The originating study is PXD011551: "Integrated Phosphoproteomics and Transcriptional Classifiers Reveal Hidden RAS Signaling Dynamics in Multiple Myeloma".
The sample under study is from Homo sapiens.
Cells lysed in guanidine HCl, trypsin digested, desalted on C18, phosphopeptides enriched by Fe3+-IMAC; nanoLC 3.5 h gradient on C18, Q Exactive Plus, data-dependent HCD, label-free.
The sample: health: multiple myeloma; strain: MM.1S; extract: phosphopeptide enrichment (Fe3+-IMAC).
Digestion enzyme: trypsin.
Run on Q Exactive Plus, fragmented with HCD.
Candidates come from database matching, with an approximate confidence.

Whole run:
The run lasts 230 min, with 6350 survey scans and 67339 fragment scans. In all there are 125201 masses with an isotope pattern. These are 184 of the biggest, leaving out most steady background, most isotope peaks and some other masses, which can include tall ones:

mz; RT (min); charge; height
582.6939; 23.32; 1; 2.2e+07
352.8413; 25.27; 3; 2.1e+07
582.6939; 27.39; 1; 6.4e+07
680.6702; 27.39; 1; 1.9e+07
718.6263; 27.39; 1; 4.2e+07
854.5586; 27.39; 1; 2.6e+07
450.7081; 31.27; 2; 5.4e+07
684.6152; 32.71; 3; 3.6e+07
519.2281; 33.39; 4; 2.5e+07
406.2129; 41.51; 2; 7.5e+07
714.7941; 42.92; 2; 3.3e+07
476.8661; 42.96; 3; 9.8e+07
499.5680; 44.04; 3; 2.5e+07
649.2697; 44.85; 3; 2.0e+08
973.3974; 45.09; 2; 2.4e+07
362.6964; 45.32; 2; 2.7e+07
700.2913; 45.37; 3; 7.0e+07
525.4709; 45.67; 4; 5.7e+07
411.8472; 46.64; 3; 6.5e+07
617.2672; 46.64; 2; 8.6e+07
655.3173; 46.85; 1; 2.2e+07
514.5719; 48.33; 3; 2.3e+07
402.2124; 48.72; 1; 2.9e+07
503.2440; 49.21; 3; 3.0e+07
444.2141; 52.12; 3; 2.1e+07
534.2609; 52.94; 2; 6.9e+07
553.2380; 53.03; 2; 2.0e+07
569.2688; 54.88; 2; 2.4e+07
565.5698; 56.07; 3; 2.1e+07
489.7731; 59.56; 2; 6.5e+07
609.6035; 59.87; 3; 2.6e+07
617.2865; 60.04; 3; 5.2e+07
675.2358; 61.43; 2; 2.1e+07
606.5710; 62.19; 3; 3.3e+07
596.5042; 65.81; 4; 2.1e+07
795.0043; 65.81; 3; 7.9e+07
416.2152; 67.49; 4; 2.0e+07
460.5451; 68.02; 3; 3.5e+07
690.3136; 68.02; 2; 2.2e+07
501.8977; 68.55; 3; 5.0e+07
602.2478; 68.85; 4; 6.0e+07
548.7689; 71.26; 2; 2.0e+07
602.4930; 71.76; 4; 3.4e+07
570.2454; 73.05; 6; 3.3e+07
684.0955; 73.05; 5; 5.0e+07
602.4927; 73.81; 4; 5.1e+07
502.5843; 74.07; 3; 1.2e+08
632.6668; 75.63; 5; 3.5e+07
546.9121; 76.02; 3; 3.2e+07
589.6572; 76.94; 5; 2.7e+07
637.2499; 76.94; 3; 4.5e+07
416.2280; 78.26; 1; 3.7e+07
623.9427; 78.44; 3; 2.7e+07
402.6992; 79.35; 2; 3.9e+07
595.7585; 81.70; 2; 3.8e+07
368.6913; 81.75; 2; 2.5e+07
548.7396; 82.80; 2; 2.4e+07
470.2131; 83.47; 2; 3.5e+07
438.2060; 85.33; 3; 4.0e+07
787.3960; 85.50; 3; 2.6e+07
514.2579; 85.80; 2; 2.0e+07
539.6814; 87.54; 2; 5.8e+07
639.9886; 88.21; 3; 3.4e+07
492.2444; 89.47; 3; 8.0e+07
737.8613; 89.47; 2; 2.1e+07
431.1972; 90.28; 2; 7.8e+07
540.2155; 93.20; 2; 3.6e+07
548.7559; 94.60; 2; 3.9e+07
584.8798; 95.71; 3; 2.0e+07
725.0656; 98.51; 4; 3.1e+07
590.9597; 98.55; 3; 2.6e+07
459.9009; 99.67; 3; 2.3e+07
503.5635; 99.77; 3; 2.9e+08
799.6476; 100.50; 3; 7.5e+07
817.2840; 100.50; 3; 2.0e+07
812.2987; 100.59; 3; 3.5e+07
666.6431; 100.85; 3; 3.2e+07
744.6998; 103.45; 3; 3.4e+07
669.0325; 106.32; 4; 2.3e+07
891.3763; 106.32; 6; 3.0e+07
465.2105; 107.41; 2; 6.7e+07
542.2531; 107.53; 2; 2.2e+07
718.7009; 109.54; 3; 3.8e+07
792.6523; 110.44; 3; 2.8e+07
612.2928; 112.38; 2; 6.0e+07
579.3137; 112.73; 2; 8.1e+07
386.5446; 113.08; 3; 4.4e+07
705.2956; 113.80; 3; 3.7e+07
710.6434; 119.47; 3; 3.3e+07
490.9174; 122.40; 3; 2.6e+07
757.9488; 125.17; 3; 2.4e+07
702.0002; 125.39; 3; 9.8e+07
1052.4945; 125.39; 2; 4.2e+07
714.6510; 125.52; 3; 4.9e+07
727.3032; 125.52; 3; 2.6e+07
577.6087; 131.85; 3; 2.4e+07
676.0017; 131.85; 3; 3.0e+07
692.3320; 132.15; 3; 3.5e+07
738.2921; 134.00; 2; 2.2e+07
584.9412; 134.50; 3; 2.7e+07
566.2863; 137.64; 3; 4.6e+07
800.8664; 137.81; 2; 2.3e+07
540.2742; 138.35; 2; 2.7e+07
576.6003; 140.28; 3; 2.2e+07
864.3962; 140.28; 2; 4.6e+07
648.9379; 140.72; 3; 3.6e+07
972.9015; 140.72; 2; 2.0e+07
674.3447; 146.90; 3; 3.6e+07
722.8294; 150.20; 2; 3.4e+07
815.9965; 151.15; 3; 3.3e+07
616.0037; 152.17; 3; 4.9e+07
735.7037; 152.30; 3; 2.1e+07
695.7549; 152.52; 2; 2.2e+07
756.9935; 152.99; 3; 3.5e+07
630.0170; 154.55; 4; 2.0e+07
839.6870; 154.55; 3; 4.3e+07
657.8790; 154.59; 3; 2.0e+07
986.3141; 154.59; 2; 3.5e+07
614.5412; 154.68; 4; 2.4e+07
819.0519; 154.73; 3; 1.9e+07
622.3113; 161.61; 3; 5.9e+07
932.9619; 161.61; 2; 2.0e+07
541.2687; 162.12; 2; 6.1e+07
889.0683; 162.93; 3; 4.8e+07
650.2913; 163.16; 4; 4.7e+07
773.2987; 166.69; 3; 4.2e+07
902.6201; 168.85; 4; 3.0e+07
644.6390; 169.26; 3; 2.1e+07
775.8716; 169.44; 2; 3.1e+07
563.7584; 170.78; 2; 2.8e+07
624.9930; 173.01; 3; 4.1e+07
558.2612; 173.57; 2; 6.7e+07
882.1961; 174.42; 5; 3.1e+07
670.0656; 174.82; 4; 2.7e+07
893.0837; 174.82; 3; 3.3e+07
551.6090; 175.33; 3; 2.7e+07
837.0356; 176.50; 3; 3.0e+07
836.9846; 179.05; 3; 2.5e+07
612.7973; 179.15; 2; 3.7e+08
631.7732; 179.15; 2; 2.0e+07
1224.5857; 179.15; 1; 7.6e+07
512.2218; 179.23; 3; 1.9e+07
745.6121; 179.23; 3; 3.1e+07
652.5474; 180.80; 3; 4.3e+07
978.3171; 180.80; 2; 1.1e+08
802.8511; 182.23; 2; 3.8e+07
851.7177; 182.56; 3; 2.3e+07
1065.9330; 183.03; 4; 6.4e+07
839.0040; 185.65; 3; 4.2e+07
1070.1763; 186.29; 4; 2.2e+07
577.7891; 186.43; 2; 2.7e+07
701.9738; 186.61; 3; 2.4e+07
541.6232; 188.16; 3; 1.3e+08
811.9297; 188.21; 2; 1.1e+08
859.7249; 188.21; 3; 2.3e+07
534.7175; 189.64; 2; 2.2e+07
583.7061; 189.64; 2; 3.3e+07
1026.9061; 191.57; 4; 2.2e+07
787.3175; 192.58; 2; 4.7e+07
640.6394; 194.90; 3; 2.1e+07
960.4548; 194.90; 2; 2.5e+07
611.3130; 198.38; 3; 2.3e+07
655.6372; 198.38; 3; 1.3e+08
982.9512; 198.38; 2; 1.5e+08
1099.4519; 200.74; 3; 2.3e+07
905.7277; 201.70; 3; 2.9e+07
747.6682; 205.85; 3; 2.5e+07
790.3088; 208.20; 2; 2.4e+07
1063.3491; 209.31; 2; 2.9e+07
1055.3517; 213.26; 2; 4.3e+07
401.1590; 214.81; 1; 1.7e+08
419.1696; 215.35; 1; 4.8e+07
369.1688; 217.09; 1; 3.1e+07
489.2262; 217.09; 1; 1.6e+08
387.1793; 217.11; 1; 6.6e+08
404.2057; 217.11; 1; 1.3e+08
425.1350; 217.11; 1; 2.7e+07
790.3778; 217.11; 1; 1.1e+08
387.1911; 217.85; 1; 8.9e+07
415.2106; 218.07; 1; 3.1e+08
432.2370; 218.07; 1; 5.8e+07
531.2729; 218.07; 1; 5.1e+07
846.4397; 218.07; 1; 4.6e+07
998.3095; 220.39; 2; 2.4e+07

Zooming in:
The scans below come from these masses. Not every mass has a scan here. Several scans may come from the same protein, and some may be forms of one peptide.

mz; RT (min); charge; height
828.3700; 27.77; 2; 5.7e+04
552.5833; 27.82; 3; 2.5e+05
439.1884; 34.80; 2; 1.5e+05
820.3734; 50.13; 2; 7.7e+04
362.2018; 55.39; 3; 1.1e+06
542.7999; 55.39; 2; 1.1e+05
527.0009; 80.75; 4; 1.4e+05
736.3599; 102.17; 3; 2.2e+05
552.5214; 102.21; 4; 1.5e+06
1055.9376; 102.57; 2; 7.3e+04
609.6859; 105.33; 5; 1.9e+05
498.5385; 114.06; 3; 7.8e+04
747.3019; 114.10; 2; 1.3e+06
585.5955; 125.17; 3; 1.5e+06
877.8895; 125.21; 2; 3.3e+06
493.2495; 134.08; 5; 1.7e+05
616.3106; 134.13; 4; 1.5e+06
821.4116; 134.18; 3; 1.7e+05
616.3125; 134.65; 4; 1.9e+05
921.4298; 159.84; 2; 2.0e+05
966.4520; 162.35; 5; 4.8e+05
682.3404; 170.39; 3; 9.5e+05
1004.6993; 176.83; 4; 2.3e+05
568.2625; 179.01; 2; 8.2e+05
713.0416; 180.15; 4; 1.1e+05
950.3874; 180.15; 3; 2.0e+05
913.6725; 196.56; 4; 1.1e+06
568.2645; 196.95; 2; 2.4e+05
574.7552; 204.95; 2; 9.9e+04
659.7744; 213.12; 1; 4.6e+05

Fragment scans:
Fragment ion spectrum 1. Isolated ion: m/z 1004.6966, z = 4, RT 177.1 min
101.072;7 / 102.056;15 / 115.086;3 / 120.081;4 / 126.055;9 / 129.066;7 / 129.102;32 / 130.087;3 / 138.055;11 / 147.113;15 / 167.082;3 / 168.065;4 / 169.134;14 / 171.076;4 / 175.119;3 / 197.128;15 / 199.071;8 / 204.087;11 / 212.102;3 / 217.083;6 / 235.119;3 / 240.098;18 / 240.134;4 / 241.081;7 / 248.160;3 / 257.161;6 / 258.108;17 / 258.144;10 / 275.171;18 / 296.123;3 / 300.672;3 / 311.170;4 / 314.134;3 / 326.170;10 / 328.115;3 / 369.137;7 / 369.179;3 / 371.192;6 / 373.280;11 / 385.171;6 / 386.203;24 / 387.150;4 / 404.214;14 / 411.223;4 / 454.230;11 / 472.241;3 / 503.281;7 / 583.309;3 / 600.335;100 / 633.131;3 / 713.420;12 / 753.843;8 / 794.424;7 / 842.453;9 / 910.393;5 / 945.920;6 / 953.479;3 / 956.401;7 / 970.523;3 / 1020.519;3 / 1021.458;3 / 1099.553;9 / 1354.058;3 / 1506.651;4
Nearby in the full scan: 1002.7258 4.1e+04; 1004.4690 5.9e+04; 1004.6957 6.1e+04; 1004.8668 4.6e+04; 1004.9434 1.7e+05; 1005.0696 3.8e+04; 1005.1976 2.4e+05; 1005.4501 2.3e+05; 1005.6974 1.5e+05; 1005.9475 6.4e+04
First choice: LKNGFPHPEPDC[Carbamidomethyl]NPSEAASEESNS[Phospho]EIEQEIPVEQK (prob. 35%); or LKNGFPHPEPDC[Carbamidomethyl]NPSEAASEES[Phospho]NSEIEQEIPVEQK (prob. 30%); or LKNGFPHPEPDC[Carbamidomethyl]NPSEAAS[Phospho]EESNSEIEQEIPVEQK (prob. 25%)
Positional isomers that this scan does not fully resolve.
From: Nucleolar RNA helicase 2 (DDX21, Q9NR30)
Fragment matches, assuming the first: y1 +K (147.113) | y2 +Q (275.171) | y3 +E (404.214) | y4 +V (503.281) | y5 +P (600.335) | y5^2 (300.672) | y6 +I (713.420) | y7 +E (842.453) | y8 +Q (970.523) | y9 +E (1099.553) | b7 (794.424) | b9 +PE (1020.519) | b13 (1506.651) | b13^2 (753.843) | b16^2 +PSE (910.393) | b17^2 +A (945.920) | y1-18 (129.102) | y1-17 (130.087) | y2-18 (257.161) | y2-17 (258.144) | y3-18 (386.203) | y5-17 (583.309) | y8-17 (953.479) | PV-28 internal (169.134) | PV internal (197.128) | SE-18 internal (199.071) | NP internal (212.102) | SE internal (217.083) | PH internal (235.119) | EQ-18 internal (240.098) | EQ internal (258.108) | PSE-18 internal (296.123) | PSE internal (314.134) | PVE internal (326.170) | EQE-18 internal (369.137) | IEQ internal (371.192) | PSEA internal (385.171) | EQE internal (387.150) | PVEQ internal (454.230) | imm. Q (101.072) | imm. E (102.056) | imm. F (120.081)

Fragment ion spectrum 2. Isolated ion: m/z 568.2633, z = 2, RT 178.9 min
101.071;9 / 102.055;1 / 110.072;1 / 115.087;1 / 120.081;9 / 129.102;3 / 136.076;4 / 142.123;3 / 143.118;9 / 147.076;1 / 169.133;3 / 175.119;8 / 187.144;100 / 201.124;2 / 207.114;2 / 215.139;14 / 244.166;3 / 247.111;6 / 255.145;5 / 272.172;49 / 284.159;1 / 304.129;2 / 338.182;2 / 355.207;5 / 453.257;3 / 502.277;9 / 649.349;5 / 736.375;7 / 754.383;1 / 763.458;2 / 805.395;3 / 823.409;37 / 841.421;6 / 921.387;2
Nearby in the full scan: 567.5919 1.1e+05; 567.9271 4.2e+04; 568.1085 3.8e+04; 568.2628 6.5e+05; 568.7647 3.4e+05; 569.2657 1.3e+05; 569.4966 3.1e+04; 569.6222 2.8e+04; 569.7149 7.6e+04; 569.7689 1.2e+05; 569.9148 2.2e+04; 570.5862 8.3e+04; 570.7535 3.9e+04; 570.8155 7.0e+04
First choice: TLSSFFT[Phospho]PR (prob. 98%)
From: DNA ligase 1 (LIG1, P18858)
Fragment matches: y1 +R (175.119) | y2 +P (272.172) | y7 (921.387) | b2 +TL (215.139) | y2-17 (255.145) | y3-98 (355.207) | y4-98 (502.277) | y5-98 (649.349) | y6-98 (736.375) | y7-98 (823.409) | b3-18 (284.159) | a2 (187.144) | LS internal (201.124) | imm. F (120.081)

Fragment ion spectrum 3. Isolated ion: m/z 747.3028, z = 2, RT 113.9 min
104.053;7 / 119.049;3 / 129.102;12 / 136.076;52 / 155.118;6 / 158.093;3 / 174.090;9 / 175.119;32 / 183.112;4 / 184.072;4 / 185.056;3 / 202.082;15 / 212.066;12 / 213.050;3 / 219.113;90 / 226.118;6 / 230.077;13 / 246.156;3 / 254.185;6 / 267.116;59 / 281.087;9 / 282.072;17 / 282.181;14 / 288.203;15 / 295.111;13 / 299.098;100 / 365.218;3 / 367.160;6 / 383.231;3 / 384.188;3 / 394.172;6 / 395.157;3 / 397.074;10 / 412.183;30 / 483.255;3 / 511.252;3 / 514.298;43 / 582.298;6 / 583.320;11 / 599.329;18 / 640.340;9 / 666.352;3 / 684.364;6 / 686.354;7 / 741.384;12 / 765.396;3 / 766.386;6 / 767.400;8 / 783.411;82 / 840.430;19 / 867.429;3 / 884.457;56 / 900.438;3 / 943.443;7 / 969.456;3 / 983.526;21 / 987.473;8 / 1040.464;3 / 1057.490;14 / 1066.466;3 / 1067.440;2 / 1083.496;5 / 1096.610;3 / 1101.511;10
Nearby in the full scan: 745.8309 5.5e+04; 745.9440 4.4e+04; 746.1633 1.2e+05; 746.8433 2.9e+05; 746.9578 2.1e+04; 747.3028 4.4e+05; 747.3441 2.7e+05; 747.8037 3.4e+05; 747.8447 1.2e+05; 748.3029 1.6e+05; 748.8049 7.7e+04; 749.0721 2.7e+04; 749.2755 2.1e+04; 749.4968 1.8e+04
First choice: YMNSDTTS[Phospho]PELR (prob. 90%)
From: Paired amphipathic helix protein Sin3a (SIN3A, Q96ST3)
Fragment matches: y1 +R (175.119) | y2 +L (288.203) | y4 +PE (514.298) | b2 +YM (295.111) | y1-17 (158.093) | y5-98 (583.320) | y6-98 (684.364) | y8-98 (900.438) | y9-98 (987.473) | y9-18 (1067.440) | y10-98 (1101.511) | a2 (267.116) | imm. M (104.053) | imm. Y (136.076)

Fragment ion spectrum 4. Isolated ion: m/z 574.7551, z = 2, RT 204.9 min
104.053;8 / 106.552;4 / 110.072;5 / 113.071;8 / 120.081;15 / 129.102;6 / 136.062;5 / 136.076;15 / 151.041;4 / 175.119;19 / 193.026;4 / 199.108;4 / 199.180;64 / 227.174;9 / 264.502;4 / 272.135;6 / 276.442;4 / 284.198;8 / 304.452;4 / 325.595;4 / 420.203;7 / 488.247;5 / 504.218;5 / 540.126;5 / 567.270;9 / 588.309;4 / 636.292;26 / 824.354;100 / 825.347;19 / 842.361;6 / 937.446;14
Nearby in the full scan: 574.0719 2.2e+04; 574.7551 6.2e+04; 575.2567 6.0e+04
First choice: LLGMS[Phospho]FMNR (prob. 99%)
From: Leucyl-cystinyl aminopeptidase (LNPEP, Q9UIQ6)
Fragment matches: y1 +R (175.119) | y3 +MN (420.203) | y4 +F (567.270) | b2 +LL (227.174) | b3 +G (284.198) | y2-17 (272.135) | y5-98 (636.292) | y7-98 (824.354) | y8-98 (937.446) | a2 (199.180) | imm. M (104.053) | imm. F (120.081)

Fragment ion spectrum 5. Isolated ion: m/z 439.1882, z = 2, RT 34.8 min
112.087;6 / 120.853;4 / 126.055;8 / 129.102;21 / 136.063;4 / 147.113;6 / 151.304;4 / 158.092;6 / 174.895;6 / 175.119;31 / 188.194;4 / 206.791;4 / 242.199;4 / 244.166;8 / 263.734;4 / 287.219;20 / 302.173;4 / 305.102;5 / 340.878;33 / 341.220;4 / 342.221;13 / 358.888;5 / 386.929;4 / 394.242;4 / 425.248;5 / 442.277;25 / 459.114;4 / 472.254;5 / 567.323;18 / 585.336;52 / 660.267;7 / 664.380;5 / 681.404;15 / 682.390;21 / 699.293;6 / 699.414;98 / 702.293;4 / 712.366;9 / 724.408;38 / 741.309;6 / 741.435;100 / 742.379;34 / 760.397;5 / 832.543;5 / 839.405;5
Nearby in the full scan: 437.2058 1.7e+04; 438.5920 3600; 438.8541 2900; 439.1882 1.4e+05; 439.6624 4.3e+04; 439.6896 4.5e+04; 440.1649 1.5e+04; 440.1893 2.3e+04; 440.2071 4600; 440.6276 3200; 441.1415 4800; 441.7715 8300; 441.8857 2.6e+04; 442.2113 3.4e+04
First choice: ET[Phospho]EPPPK (prob. 90%)
From: DNA ligase 1 (LIG1, P18858)
Fragment matches: y1 +K (147.113) | y2 +P (244.166) | y3 +P (341.220) | y5 +EP (567.323) | y1-18 (129.102)

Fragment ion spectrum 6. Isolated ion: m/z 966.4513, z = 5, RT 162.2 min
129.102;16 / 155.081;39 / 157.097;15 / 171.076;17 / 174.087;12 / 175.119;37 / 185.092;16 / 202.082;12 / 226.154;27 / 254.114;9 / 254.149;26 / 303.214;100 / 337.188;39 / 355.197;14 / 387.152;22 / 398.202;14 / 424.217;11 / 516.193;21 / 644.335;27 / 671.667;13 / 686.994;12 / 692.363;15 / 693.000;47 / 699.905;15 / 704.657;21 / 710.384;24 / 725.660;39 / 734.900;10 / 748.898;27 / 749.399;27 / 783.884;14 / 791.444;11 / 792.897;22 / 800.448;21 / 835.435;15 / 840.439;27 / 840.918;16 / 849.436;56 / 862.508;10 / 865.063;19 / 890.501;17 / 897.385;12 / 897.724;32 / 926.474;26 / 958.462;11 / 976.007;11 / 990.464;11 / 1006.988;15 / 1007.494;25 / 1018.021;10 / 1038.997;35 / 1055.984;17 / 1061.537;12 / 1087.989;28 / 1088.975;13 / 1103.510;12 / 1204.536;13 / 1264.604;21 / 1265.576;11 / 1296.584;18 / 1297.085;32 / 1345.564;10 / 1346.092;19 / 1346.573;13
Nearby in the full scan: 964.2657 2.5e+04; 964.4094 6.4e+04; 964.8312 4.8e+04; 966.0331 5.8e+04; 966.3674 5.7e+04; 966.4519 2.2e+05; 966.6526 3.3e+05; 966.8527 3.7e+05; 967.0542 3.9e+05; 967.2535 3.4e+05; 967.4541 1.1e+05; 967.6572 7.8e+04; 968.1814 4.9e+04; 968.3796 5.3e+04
First choice: not identified

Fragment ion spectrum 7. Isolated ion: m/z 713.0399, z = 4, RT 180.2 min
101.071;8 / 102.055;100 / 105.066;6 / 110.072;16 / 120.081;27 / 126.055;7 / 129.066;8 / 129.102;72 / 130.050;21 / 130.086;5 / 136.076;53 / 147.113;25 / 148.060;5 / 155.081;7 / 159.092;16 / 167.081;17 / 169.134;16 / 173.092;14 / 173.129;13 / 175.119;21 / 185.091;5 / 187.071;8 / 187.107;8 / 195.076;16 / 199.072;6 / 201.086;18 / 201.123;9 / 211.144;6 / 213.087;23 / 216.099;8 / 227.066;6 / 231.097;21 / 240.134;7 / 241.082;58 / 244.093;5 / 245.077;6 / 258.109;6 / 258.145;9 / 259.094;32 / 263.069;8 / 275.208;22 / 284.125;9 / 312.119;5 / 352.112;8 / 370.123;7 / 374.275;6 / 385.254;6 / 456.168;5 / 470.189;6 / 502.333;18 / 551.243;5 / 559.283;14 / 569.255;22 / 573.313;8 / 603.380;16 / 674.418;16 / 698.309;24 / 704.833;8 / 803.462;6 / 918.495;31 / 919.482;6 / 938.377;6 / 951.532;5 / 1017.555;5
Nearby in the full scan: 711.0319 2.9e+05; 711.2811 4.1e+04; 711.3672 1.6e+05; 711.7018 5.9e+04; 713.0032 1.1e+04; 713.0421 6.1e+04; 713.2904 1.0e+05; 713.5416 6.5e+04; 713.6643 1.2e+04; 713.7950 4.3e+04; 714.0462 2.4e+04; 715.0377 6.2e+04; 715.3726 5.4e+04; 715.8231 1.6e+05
First choice: GDLS[Phospho]DVEEEEEEEM[Oxidation]DVDEATGAVKK (prob. 99%)
From: Paired amphipathic helix protein Sin3a (SIN3A, Q96ST3)
Fragment matches: y1 +K (147.113) | y2 +K (275.208) | y3 +V (374.275) | y5 +GA (502.333) | y6 +T (603.380) | y7 +A (674.418) | y8 +E (803.462) | y9 +D (918.495) | y10 +V (1017.555) | y13^2 +EM[Oxidation]D (704.833) | y1-18 (129.102) | y1-17 (130.086) | b5-98 (470.189) | b6-98 (569.255) | a3 (258.145) | imm. E (102.055)

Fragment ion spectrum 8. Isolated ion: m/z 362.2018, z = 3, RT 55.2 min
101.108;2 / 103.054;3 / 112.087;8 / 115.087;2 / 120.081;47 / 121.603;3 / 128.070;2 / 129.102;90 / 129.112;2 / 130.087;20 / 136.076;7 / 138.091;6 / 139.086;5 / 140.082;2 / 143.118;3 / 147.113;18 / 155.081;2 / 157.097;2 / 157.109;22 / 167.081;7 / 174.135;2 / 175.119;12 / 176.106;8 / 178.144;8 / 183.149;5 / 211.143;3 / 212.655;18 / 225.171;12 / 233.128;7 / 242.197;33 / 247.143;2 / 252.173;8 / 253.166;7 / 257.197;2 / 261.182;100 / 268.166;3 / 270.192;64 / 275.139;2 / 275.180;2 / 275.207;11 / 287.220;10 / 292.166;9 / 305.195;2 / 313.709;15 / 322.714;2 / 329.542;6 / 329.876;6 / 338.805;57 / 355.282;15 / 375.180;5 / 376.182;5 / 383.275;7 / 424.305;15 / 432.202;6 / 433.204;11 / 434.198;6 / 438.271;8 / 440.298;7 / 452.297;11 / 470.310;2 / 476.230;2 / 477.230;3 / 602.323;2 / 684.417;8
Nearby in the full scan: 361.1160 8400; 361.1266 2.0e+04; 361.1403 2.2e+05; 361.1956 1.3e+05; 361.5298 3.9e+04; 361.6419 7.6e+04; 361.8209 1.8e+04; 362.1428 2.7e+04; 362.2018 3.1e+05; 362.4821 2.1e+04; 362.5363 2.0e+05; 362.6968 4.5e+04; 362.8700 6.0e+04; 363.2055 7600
First choice: RLIS[Phospho]PYKK (prob. 99%)
From: Histone acetyltransferase type B catalytic subunit (HAT1, O14929)
Fragment matches: y1 +K (147.113) | y2 +K (275.207) | y3 +Y (438.271) | y4^2 +P (268.166) | b2 +RL (270.192) | b3 +I (383.275) | y1-18 (129.102) | y1-17 (130.087) | y2-18 (257.197) | b2-17 (253.166) | b4-98 (452.297) | b5-98^2 (275.180) | a1 (129.112) | a2 (242.197) | a3 (355.282) | prec-98^3 (329.542) | imm. K (101.108) | imm. R-17 (112.087) | imm. Y (136.076) | prec-98^3 13C (329.876)

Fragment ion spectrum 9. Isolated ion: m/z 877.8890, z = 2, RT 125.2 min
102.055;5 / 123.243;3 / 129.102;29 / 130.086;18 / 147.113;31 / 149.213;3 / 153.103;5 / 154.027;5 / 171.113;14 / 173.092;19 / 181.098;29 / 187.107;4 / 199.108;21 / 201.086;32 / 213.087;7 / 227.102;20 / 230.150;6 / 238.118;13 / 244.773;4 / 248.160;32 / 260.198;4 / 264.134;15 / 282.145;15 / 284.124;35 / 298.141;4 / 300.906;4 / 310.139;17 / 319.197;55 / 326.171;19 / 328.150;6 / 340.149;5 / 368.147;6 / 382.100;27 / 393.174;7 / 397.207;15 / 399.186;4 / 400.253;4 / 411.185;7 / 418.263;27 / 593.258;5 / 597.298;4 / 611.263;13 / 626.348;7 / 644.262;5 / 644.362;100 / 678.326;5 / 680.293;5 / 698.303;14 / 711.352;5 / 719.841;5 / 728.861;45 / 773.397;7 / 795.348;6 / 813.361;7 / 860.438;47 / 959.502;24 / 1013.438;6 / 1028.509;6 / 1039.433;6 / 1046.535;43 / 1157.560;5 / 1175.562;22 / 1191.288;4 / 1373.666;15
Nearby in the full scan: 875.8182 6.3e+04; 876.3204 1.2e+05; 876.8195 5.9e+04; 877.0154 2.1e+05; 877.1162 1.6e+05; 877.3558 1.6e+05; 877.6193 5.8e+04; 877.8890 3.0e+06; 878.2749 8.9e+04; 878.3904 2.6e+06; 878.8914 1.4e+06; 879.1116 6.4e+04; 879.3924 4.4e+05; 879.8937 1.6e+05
First choice: AET[Phospho]PTESVSEPEVATK (prob. 99%)
From: DNA ligase 1 (LIG1, P18858)
Fragment matches: y1 +K (147.113) | y2 +T (248.160) | y3 +A (319.197) | y4 +V (418.263) | y6 +PE (644.362) | y7 +E (773.397) | y8 +S (860.438) | y9 +V (959.502) | y10 +S (1046.535) | y13 +PTE (1373.666) | b2 +AE (201.086) | b3 +T[Phospho] (382.100) | y1-18 (129.102) | y1-17 (130.086) | y2-18 (230.150) | y4-18 (400.253) | y6-18 (626.348) | y11-18 (1157.560) | y14-98^2 (728.861) | b3-98 (284.124) | b6-98 (611.263) | b7-98 (698.303) | b10-98 (1013.438) | a2 (173.092) | VA internal (171.113) | PT-18 internal (181.098) | SV internal (187.107) | PT internal (199.108) | EP internal (227.102) | PTE-18 internal (310.139) | PEV internal (326.171) | PTE internal (328.150) | PEVA internal (397.207) | imm. E (102.055)

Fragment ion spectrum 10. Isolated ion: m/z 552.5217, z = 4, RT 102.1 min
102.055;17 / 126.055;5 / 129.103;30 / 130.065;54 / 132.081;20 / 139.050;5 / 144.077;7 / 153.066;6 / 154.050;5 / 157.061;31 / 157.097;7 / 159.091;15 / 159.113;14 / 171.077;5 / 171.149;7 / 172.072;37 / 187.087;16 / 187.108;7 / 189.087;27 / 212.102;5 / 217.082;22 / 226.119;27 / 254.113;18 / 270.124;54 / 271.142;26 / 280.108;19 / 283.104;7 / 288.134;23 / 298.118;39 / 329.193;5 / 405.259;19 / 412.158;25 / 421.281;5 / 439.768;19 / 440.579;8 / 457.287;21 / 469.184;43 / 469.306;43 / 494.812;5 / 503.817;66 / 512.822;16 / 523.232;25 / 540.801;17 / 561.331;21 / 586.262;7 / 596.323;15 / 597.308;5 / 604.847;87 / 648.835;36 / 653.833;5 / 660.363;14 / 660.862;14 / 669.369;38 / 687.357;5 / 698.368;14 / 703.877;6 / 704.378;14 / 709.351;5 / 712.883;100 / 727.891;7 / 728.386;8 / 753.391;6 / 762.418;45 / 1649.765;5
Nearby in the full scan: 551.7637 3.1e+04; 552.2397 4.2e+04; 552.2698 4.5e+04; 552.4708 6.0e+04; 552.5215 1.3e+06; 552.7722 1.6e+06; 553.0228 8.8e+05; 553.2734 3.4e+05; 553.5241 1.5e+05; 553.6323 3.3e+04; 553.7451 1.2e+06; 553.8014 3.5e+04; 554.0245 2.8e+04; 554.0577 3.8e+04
First choice: EWNGVVSESDS[Phospho]PVKRPGRK (prob. 85%)
From: DNA ligase 1 (LIG1, P18858)
Fragment matches: y4 (457.287) | y8^2 (469.306) | y11^2 +SDS[Phospho] (653.833) | b5 (586.262) | y1-18 (129.103) | y9-98^2 (503.817) | y10-98^2 (561.331) | y11-98^2 (604.847) | y12-98^2 (669.369) | y12-18^2 (709.351) | y13-98^2 (712.883) | y14-98^2 (762.418) | b2-18 (298.118) | b3-18 (412.158) | b4-18 (469.184) | a1 (102.055) | a2 (288.134) | NG-28 internal (144.077) | GV internal (157.097) | VS-28 internal (159.113) | NG internal (172.072) | VS internal (187.108) | SE-28 internal (189.087) | SE internal (217.082) | NGV internal (271.142) | imm. W (159.091)

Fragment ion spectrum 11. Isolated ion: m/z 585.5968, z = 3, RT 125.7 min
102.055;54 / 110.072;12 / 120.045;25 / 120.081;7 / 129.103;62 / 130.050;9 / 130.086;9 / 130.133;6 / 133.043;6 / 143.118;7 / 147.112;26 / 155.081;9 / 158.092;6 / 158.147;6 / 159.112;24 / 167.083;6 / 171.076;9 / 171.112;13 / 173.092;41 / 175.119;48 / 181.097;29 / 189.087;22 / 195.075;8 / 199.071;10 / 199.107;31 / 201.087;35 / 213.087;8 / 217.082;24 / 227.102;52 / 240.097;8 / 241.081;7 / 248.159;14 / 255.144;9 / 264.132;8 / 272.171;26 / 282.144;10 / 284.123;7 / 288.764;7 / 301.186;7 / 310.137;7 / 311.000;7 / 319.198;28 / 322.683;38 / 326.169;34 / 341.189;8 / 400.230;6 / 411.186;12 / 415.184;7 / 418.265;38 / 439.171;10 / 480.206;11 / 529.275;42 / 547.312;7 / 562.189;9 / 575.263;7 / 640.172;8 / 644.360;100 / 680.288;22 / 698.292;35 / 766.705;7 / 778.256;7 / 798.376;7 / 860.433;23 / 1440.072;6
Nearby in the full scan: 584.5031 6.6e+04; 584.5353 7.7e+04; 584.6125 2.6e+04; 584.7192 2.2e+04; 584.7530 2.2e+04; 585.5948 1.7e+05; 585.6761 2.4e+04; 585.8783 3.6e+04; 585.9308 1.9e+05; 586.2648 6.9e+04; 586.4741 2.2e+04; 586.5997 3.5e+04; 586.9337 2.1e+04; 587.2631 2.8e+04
The same neutral mass as scan 9, at another charge and at about the same time. Shared peaks include scan 9's b2, y1, y2, y3, y4, y6 and y8.
First choice: AET[Phospho]PTESVSEPEVATK (prob. 85%); or AETPT[Phospho]ESVSEPEVATK (prob. 5%); or AETPTES[Phospho]VSEPEVATK (prob. 5%)
Positional isomers that this scan does not fully resolve.
From: DNA ligase 1 (LIG1, P18858)
Fragment matches, assuming the first: y1 +K (147.112) | y2 +T (248.159) | y3 +A (319.198) | y4 +V (418.265) | y5 +E (547.312) | y6 +P (644.360) | y6^2 (322.683) | y8 +SE (860.433) | b2 +AE (201.087) | y1-18 (129.103) | y1-17 (130.086) | y3-18 (301.186) | b3-98 (284.123) | b5-18 (562.189) | b7-98 (698.292) | b7-18 (778.256) | a2 (173.092) | PEV internal (326.169) | PTES internal (415.184) | imm. E (102.055)

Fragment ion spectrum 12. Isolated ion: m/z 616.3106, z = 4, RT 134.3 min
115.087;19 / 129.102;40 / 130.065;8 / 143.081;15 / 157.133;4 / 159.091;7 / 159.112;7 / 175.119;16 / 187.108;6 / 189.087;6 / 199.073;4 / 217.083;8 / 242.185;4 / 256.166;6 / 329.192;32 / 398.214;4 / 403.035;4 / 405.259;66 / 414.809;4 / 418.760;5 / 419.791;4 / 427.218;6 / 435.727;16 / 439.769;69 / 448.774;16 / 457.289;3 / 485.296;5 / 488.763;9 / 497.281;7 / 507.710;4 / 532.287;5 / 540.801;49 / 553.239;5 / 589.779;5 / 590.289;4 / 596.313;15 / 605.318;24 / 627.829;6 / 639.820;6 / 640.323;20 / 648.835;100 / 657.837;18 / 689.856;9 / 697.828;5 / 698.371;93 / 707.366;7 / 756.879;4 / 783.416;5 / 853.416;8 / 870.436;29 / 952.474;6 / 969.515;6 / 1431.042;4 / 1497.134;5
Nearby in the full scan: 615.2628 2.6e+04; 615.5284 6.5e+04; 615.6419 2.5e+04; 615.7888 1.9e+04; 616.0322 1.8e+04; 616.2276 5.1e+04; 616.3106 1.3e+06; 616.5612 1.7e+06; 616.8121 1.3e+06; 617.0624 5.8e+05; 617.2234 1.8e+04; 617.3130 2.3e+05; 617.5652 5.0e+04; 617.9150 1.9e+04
First choice: AALKEWNGVVSESDS[Phospho]PVKRPGR (prob. 98%)
From: DNA ligase 1 (LIG1, P18858)
Fragment matches: y1 +R (175.119) | y3 +PG (329.192) | y4 +R (485.296) | y7^2 +PVK (405.259) | y8^2 +S[Phospho] (488.763) | y10^2 +SD (589.779) | y12^2 +SE (697.828) | b2 +AA (143.081) | b3 +L (256.166) | b8 (870.436) | b8^2 (435.727) | b9 +V (969.515) | y8-98^2 (439.769) | y9-98^2 (497.281) | y10-98^2 (540.801) | y11-98^2 (605.318) | y12-98^2 (648.835) | y13-98^2 (698.371) | b7-18^2 (398.214) | b8-17 (853.416) | b8-17^2 (427.218) | b9-17 (952.474) | a2 (115.087) | VS-28 internal (159.112) | VS internal (187.108) | SE-28 internal (189.087) | SE-18 internal (199.073) | SE internal (217.083) | LK internal (242.185) | imm. W (159.091)

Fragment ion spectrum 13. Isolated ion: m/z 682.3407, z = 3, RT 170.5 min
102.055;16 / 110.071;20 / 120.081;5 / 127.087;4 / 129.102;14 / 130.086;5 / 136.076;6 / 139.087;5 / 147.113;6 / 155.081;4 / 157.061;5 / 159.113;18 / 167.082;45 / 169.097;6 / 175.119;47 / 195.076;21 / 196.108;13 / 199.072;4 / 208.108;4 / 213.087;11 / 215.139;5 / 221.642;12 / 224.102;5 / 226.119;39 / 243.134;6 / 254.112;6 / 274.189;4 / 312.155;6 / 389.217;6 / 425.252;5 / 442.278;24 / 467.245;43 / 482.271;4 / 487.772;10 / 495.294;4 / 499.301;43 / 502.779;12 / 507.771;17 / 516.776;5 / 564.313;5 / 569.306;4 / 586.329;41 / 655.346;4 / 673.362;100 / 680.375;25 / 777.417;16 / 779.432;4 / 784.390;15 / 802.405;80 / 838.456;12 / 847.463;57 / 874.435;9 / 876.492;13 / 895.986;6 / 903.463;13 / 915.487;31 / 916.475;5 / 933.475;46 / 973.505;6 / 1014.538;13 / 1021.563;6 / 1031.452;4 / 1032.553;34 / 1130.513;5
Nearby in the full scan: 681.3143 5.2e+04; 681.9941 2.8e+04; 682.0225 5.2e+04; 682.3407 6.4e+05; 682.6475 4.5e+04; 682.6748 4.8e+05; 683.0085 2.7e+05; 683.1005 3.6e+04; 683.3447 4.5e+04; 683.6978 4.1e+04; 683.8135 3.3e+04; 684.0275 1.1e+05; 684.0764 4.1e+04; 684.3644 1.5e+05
First choice: SS[Phospho]PPLRTPDVLESSGPAVR (prob. 75%); or S[Phospho]SPPLRTPDVLESSGPAVR (prob. 25%)
Positional isomers that this scan does not fully resolve.
From: Ribosomal protein S6 kinase alpha-4 (RPS6KA4, O75676)
Fragment matches, assuming the first: y1 +R (175.119) | y2 +V (274.189) | y4 +PA (442.278) | y4^2 (221.642) | y5 +G (499.301) | y6 +S (586.329) | y7 +S (673.362) | y8 +E (802.405) | y9 +L (915.487) | y16^2 (847.463) | y17^2 +P (895.986) | b9 (1031.452) | b10 +V (1130.513) | y4-17 (425.252) | y5-17 (482.271) | y6-17 (569.306) | y7-18 (655.346) | y8-18 (784.390) | y16-18^2 (838.456) | b2-98 (157.061) | b3-98 (254.112) | b9-98 (933.475) | b9-98^2 (467.245) | b10-98 (1032.553) | b10-98^2 (516.776) | GP-28 internal (127.087) | GP internal (155.081) | PA internal (169.097) | PD internal (213.087) | LE-28 internal (215.139) | GPA internal (226.119) | LE internal (243.134) | PDV internal (312.155) | PLRTPD internal (680.375) | imm. E (102.055)

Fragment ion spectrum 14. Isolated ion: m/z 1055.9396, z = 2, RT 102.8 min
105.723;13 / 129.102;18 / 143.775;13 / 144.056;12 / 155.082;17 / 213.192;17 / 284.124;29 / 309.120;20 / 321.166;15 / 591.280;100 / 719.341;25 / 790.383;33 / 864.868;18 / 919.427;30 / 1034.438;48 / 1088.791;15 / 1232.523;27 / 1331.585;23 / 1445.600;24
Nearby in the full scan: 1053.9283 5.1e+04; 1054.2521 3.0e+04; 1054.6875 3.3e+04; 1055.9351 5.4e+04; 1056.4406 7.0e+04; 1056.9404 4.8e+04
First choice: LNGPGENVS[Phospho]EDEAQSSNQR (prob. 99%)
From: La-related protein 1B (LARP1B, Q659C4)
Fragment matches: y5 (591.280) | y6 +Q (719.341) | y7 +A (790.383) | y8 +E (919.427) | y9 +D (1034.438) | y11-98 (1232.523) | y12-98 (1331.585) | y13-98 (1445.600) | y16-98^2 (864.868) | GP internal (155.082) | PGE internal (284.124)

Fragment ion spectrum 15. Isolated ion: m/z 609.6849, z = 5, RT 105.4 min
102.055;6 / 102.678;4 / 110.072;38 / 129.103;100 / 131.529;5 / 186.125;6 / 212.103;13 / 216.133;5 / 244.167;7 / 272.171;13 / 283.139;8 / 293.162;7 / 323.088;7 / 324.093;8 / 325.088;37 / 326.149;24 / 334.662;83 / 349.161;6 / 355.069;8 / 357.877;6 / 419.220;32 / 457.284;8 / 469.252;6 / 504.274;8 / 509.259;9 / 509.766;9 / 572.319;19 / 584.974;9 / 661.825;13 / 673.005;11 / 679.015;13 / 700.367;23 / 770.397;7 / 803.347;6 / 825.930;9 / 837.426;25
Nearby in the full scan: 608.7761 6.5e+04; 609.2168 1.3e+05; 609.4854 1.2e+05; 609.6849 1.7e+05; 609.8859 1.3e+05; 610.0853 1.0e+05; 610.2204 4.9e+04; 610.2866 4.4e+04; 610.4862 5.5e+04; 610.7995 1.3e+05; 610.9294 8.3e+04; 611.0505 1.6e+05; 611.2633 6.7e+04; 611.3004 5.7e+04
First choice: KC[Carbamidomethyl]S[Phospho]PGSPTDPNATLSKDEAAVHQDGKPR at M+1 (prob. 40%); or KC[Carbamidomethyl]SPGS[Phospho]PTDPNATLSKDEAAVHQDGKPR at M+1 (prob. 40%)
Positional isomers that this scan does not fully resolve.
From: Forkhead box protein J2 (FOXJ2, Q9P0K8), if the peptide is right
Fragment matches, assuming the first: y2 +PR (272.171) | y4 +GK (457.284) | y5 +D (572.319) | y6 +Q (700.367) | y7 +H (837.426) | y7^2 (419.220) | y9^2 +AV (504.274) | y12^2 +DEA (661.825) | y15^2 +LSK (825.930) | PNA internal (283.139) | imm. E (102.055) | imm. H (110.072)

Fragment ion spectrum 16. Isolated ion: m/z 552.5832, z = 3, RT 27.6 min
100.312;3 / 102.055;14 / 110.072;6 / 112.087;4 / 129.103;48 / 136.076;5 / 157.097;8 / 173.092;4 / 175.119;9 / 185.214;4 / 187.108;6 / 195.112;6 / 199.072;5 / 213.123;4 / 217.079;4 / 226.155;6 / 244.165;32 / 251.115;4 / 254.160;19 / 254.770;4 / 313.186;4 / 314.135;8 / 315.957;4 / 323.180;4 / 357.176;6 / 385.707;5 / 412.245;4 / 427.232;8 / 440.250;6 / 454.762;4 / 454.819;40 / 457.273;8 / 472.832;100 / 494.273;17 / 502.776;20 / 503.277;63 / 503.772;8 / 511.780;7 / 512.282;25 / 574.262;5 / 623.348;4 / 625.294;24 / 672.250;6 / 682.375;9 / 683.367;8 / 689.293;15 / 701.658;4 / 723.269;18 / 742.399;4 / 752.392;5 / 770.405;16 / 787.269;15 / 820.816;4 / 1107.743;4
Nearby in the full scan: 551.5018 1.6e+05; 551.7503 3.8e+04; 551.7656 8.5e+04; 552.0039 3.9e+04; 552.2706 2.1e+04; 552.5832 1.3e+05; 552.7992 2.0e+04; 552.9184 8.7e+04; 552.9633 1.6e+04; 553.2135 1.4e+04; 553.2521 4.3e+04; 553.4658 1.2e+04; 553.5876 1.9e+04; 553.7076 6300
First choice: KKAEPSEVDM[Oxidation]NS[Phospho]PK (prob. 99%)
From: Nucleolar RNA helicase 2 (DDX21, Q9NR30)
Fragment matches: y2 +PK (244.165) | y5 +M[Oxidation]NS[Phospho] (672.250) | y6 +D (787.269) | b2^2 +KK (129.103) | b4 +AE (457.273) | b7 +PSE (770.405) | b7^2 (385.707) | y2-18 (226.155) | y3-98 (313.186) | y3-98^2 (157.097) | y4-98 (427.232) | y5-98 (574.262) | y6-98 (689.293) | y6-64 (723.269) | b4-17 (440.250) | b6-18 (623.348) | b7-18 (752.392) | EPS internal (314.135) | imm. E (102.055)

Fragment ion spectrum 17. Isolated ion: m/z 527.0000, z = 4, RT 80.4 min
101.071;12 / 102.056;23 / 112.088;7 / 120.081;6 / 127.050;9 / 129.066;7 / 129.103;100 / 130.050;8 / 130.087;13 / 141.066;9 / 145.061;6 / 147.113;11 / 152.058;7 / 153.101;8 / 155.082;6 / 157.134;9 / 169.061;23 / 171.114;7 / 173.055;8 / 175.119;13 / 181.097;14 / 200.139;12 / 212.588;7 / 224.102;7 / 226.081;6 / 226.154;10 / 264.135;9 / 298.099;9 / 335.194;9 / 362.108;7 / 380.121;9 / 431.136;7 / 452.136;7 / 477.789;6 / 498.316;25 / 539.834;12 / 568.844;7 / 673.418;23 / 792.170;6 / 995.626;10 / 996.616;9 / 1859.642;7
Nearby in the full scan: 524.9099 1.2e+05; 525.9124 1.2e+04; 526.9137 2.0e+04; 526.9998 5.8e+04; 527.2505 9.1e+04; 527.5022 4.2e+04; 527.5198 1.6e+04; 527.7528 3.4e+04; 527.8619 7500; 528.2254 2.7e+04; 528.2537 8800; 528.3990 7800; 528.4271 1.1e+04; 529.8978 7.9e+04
First choice: EGEDGDQPTT[Phospho]PPKPLKTSK (prob. 90%)
From: DNA ligase 1 (LIG1, P18858)
Fragment matches: y1 +K (147.113) | y3 +TS (335.194) | y6 +PLK (673.418) | y9 +PPK (995.626) | y9^2 (498.316) | b4 (431.136) | y1-18 (129.103) | y1-17 (130.087) | y10-98^2 (539.834) | b2-18 (169.061) | b3-18 (298.099) | a1 (102.056) | PTT[Phospho] internal (380.121) | imm. Q (101.071)

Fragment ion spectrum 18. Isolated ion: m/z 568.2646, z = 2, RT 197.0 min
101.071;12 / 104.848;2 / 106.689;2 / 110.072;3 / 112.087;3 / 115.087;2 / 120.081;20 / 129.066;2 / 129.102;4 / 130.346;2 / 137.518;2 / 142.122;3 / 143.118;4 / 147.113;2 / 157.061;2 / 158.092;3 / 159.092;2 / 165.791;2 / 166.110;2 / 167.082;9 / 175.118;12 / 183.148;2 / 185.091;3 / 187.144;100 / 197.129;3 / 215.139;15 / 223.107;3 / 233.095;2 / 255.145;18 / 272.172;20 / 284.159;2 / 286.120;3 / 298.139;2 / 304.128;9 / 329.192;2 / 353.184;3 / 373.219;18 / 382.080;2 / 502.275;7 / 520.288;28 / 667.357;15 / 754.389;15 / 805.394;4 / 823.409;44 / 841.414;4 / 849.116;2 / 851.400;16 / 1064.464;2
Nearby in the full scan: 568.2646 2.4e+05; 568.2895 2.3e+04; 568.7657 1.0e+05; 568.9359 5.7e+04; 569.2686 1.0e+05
The same precursor as scan 2, but 18 min later. A modification may sit on another residue here, which would move the fragments between the two sites. Recurring here: that scan's b2, y1 and y2.
First choice: TLS[Phospho]SFFTPR (prob. 98%)
From: DNA ligase 1 (LIG1, P18858)
Fragment matches: y1 +R (175.118) | y2 +P (272.172) | y3 +T (373.219) | y4 +F (520.288) | y5 +F (667.357) | y6 +S (754.389) | b2 +TL (215.139) | y1-17 (158.092) | y2-17 (255.145) | y4-18 (502.275) | y7-98 (823.409) | b2-18 (197.129) | b3-98 (284.159) | a2 (187.144) | imm. R-17 (112.087) | imm. F (120.081)

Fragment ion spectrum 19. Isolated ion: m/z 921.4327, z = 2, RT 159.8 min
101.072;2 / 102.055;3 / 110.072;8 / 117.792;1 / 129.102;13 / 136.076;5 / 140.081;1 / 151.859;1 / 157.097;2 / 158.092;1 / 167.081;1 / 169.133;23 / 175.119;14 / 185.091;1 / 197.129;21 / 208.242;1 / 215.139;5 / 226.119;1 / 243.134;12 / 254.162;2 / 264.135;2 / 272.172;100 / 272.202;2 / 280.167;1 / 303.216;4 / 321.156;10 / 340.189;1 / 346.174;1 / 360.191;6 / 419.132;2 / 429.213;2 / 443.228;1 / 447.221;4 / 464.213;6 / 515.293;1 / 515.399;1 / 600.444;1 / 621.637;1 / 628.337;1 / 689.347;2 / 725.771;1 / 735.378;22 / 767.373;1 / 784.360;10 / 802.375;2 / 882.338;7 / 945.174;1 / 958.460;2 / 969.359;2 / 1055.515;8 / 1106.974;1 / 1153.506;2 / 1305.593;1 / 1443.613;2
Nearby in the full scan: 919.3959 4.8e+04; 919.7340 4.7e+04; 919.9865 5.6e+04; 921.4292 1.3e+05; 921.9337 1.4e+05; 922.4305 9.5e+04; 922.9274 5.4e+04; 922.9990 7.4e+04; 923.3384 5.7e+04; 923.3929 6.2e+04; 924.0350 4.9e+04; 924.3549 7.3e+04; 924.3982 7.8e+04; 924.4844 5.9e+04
First choice: LEPVYSPPGS[Phospho]PPPGDPR (prob. 90%)
From: Ribosomal protein S6 kinase alpha-4 (RPS6KA4, O75676)
Fragment matches: y1 +R (175.119) | y2 +P (272.172) | y7 (735.378) | y11 (1153.506) | b2 +LE (243.134) | b3 +P (340.189) | b6 +VYS (689.347) | y1-17 (158.092) | y2-18 (254.162) | y11-98 (1055.515) | a2 (215.139) | SP-28 internal (157.097) | SP-18 internal (167.081) | PV-28 internal (169.133) | SP internal (185.091) | PV internal (197.129) | PVY internal (360.191) | PPGS[Phospho] internal (419.132) | PVYS internal (447.221) | PPPGD internal (464.213) | imm. E (102.055) | imm. Y (136.076)

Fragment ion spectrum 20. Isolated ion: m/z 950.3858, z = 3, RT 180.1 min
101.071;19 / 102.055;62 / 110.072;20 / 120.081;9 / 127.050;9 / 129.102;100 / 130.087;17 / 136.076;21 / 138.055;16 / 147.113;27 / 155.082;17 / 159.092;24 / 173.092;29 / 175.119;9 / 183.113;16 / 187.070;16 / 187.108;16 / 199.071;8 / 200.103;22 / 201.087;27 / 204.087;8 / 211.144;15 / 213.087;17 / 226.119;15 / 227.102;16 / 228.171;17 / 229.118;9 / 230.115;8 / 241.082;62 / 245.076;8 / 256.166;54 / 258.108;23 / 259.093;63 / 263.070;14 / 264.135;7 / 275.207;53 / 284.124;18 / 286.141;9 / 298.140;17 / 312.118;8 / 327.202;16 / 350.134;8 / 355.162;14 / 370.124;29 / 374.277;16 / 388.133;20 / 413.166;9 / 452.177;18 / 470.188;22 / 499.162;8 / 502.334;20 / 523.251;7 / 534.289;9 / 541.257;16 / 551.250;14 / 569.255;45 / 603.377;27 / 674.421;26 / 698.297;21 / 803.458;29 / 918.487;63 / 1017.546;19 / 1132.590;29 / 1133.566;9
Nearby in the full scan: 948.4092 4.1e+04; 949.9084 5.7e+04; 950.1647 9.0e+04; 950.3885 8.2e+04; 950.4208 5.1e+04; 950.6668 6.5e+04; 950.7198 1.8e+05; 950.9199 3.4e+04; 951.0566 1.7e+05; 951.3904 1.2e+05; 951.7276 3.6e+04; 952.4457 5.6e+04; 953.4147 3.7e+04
Same neutral mass as scan 7, in a different charge state and at about the same time. The peaks in common include that scan's y2, y3, y5, y6, y7, y8, y9 and y10.
First choice: GDLS[Phospho]DVEEEEEEEM[Oxidation]DVDEATGAVKK (prob. 99%)
From: Paired amphipathic helix protein Sin3a (SIN3A, Q96ST3)
Fragment matches: y1 +K (147.113) | y2 +K (275.207) | y3 +V (374.277) | y5 +GA (502.334) | y6 +T (603.377) | y7 +A (674.421) | y8 +E (803.458) | y9 +D (918.487) | y10 +V (1017.546) | y11 +D (1132.590) | b3 +GDL (286.141) | y1-18 (129.102) | y1-17 (130.087) | b4-98 (355.162) | b5-98 (470.188) | b6-98 (569.255) | b7-98 (698.297) | ATG internal (230.115) | EEE-18 internal (370.124) | EEE internal (388.133) | imm. E (102.055)

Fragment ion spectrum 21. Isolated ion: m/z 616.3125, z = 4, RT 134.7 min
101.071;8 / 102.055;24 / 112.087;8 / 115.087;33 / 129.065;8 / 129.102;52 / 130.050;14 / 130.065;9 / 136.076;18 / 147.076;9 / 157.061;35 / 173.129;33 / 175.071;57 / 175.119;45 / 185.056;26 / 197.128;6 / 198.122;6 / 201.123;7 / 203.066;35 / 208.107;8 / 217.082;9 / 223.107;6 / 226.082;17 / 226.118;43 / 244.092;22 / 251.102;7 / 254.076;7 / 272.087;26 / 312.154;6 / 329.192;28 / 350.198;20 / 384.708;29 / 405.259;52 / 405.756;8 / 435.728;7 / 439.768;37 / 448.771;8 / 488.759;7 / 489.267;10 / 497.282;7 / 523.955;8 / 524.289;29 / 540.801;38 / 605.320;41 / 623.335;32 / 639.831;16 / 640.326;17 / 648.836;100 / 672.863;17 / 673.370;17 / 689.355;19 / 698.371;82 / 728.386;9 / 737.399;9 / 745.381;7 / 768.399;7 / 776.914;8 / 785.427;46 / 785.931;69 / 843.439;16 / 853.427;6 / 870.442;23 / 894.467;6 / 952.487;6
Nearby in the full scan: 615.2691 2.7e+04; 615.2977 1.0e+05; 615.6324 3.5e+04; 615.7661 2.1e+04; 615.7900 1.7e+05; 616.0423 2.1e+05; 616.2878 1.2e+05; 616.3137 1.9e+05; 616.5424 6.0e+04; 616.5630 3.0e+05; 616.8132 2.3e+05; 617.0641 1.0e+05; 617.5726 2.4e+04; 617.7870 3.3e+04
Same precursor as scan 12 and at about the same time. Recurring here: that scan's b8, b8^2, y1, y3, y7^2 and y8^2.
First choice: AALKEWNGVVSESDS[Phospho]PVKRPGR (prob. 99%)
From: DNA ligase 1 (LIG1, P18858)
Fragment matches: y1 +R (175.119) | y3 +PG (329.192) | y7^2 (405.259) | y8^2 +S[Phospho] (488.759) | b6^2 (350.198) | b8 +NG (870.442) | b8^2 (435.728) | y8-98^2 (439.768) | y9-98^2 (497.282) | y10-98^2 (540.801) | y11-98^2 (605.320) | y12-98^2 (648.836) | y13-98^2 (698.371) | b8-17 (853.427) | b9-17 (952.487) | a2 (115.087) | imm. E (102.055) | imm. R-17 (112.087)

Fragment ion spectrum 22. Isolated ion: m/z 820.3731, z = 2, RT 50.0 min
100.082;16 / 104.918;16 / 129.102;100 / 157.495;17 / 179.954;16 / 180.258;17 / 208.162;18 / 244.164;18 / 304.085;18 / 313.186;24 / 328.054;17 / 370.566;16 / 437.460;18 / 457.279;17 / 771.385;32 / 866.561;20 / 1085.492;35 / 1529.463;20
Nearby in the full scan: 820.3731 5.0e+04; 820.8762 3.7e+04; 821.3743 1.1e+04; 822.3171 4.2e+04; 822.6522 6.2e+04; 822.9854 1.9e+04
First choice: KKAEPSEVDMNS[Phospho]PK (prob. 50%); or KKAEPS[Phospho]EVDMNSPK (prob. 10%)
Positional isomers that this scan does not fully resolve.
From: Nucleolar RNA helicase 2 (DDX21, Q9NR30), if the peptide is right
Fragment matches, assuming the first: y2 +PK (244.164) | b4 (457.279) | y1-18 (129.102) | y3-98 (313.186) | y10-98 (1085.492) | prec-98^2 (771.385)

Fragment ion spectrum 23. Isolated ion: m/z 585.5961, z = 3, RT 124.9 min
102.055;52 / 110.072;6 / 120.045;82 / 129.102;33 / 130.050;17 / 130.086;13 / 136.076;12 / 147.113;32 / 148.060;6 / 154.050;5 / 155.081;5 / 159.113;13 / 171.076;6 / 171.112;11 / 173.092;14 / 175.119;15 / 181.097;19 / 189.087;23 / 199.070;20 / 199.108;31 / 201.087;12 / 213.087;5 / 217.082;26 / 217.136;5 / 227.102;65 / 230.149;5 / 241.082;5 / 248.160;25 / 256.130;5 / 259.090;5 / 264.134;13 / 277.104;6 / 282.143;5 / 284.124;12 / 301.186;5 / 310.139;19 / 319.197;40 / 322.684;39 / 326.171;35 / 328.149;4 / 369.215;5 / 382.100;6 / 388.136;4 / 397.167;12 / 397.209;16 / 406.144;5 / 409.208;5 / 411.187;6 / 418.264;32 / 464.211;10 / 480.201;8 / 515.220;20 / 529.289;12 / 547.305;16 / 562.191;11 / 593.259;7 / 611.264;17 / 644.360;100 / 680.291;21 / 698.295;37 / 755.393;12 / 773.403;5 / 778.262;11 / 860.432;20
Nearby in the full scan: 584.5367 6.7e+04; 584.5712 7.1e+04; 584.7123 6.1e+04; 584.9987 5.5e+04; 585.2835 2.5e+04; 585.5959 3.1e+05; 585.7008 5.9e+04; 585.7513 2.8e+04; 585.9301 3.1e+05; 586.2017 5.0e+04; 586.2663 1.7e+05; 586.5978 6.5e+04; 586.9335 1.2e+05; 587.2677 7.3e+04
The same precursor as scan 11. The peaks in common include that scan's y1, y2, y3, y4, y5, y6, y6^2 and y8.
First choice: AET[Phospho]PTESVSEPEVATK (prob. 95%)
From: DNA ligase 1 (LIG1, P18858)
Fragment matches: y1 +K (147.113) | y2 +T (248.160) | y3 +A (319.197) | y4 +V (418.264) | y5 +E (547.305) | y6 +P (644.360) | y6^2 (322.684) | y7 +E (773.403) | y8 +S (860.432) | b2 +AE (201.087) | b3 +T[Phospho] (382.100) | y1-18 (129.102) | y1-17 (130.086) | y2-18 (230.149) | y3-18 (301.186) | y7-18 (755.393) | b3-98 (284.124) | b5-18 (562.191) | b6-98 (611.264) | b7-98 (698.295) | b7-18 (778.262) | a2 (173.092) | VA internal (171.112) | PT-18 internal (181.097) | ES-28 internal (189.087) | ES-18 internal (199.070) | PT internal (199.108) | ES internal (217.082) | EP internal (227.102) | PTE-18 internal (310.139) | PEV internal (326.171) | PTE internal (328.149) | PEVA internal (397.209) | imm. E (102.055)

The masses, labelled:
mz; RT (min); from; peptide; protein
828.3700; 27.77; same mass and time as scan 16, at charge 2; KKAEPSEVDM[Oxidation]NS[Phospho]PK; DDX21
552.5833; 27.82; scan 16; KKAEPSEVDM[Oxidation]NS[Phospho]PK; DDX21
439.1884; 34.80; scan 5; ET[Phospho]EPPPK; LIG1
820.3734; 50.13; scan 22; KKAEPSEVDMNS[Phospho]PK (only a guess); DDX21, if the peptide is right
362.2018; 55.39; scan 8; RLIS[Phospho]PYKK; HAT1
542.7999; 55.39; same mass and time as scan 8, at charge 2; RLIS[Phospho]PYKK; HAT1
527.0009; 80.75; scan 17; EGEDGDQPTT[Phospho]PPKPLKTSK; LIG1
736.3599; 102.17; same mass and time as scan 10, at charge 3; EWNGVVSESDS[Phospho]PVKRPGRK; LIG1
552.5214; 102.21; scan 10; EWNGVVSESDS[Phospho]PVKRPGRK; LIG1
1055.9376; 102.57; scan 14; LNGPGENVS[Phospho]EDEAQSSNQR; LARP1B
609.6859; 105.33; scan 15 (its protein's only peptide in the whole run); KC[Carbamidomethyl]S[Phospho]PGSPTDPNATLSKDEAAVHQDGKPR at M+1 (only a guess); FOXJ2, if the peptide is right (rests on one peptide)
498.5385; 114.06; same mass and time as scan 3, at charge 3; YMNSDTTS[Phospho]PELR; SIN3A
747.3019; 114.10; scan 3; YMNSDTTS[Phospho]PELR; SIN3A
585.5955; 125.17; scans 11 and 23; AET[Phospho]PTESVSEPEVATK; LIG1
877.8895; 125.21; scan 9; AET[Phospho]PTESVSEPEVATK; LIG1
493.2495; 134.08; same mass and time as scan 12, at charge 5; AALKEWNGVVSESDS[Phospho]PVKRPGR; LIG1
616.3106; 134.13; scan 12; AALKEWNGVVSESDS[Phospho]PVKRPGR; LIG1
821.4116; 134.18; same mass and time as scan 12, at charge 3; AALKEWNGVVSESDS[Phospho]PVKRPGR; LIG1
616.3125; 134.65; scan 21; AALKEWNGVVSESDS[Phospho]PVKRPGR; LIG1
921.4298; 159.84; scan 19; LEPVYSPPGS[Phospho]PPPGDPR; RPS6KA4
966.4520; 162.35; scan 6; unlabelled; -
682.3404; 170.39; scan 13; SS[Phospho]PPLRTPDVLESSGPAVR (site uncertain); RPS6KA4
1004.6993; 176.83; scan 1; LKNGFPHPEPDC[Carbamidomethyl]NPSEAASEESNS[Phospho]EIEQEIPVEQK (site uncertain); DDX21
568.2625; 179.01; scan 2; TLSSFFT[Phospho]PR; LIG1
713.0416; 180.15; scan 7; GDLS[Phospho]DVEEEEEEEM[Oxidation]DVDEATGAVKK; SIN3A
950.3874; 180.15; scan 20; GDLS[Phospho]DVEEEEEEEM[Oxidation]DVDEATGAVKK; SIN3A
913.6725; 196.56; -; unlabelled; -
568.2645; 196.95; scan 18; TLS[Phospho]SFFTPR; LIG1
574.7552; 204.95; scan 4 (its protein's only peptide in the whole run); LLGMS[Phospho]FMNR; LNPEP (rests on one peptide)
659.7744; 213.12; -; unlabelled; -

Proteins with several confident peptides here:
- Scans 1 and 16: 2 peptides of Nucleolar RNA helicase 2 (DDX21, Q9NR30). These scans cover residues 60-73 and 150-184 of its 783 residues. Scan 22 may belong here too.
- Scans 2, 5, 9, 10, 11, 12, 17, 18, 21 and 23: 6 peptides of DNA ligase 1 (LIG1, P18858). These scans cover residues 30-59, 174-208 and 227-235 of its 919 residues.
- Scans 3, 7 and 20: 2 peptides of Paired amphipathic helix protein Sin3a (SIN3A, Q96ST3). These scans cover residues 829-853 and 1105-1116 of its 1273 residues.
- Scans 13 and 19: 2 peptides of Ribosomal protein S6 kinase alpha-4 (RPS6KA4, O75676). These scans cover residues 338-354 and 681-699 of its 772 residues.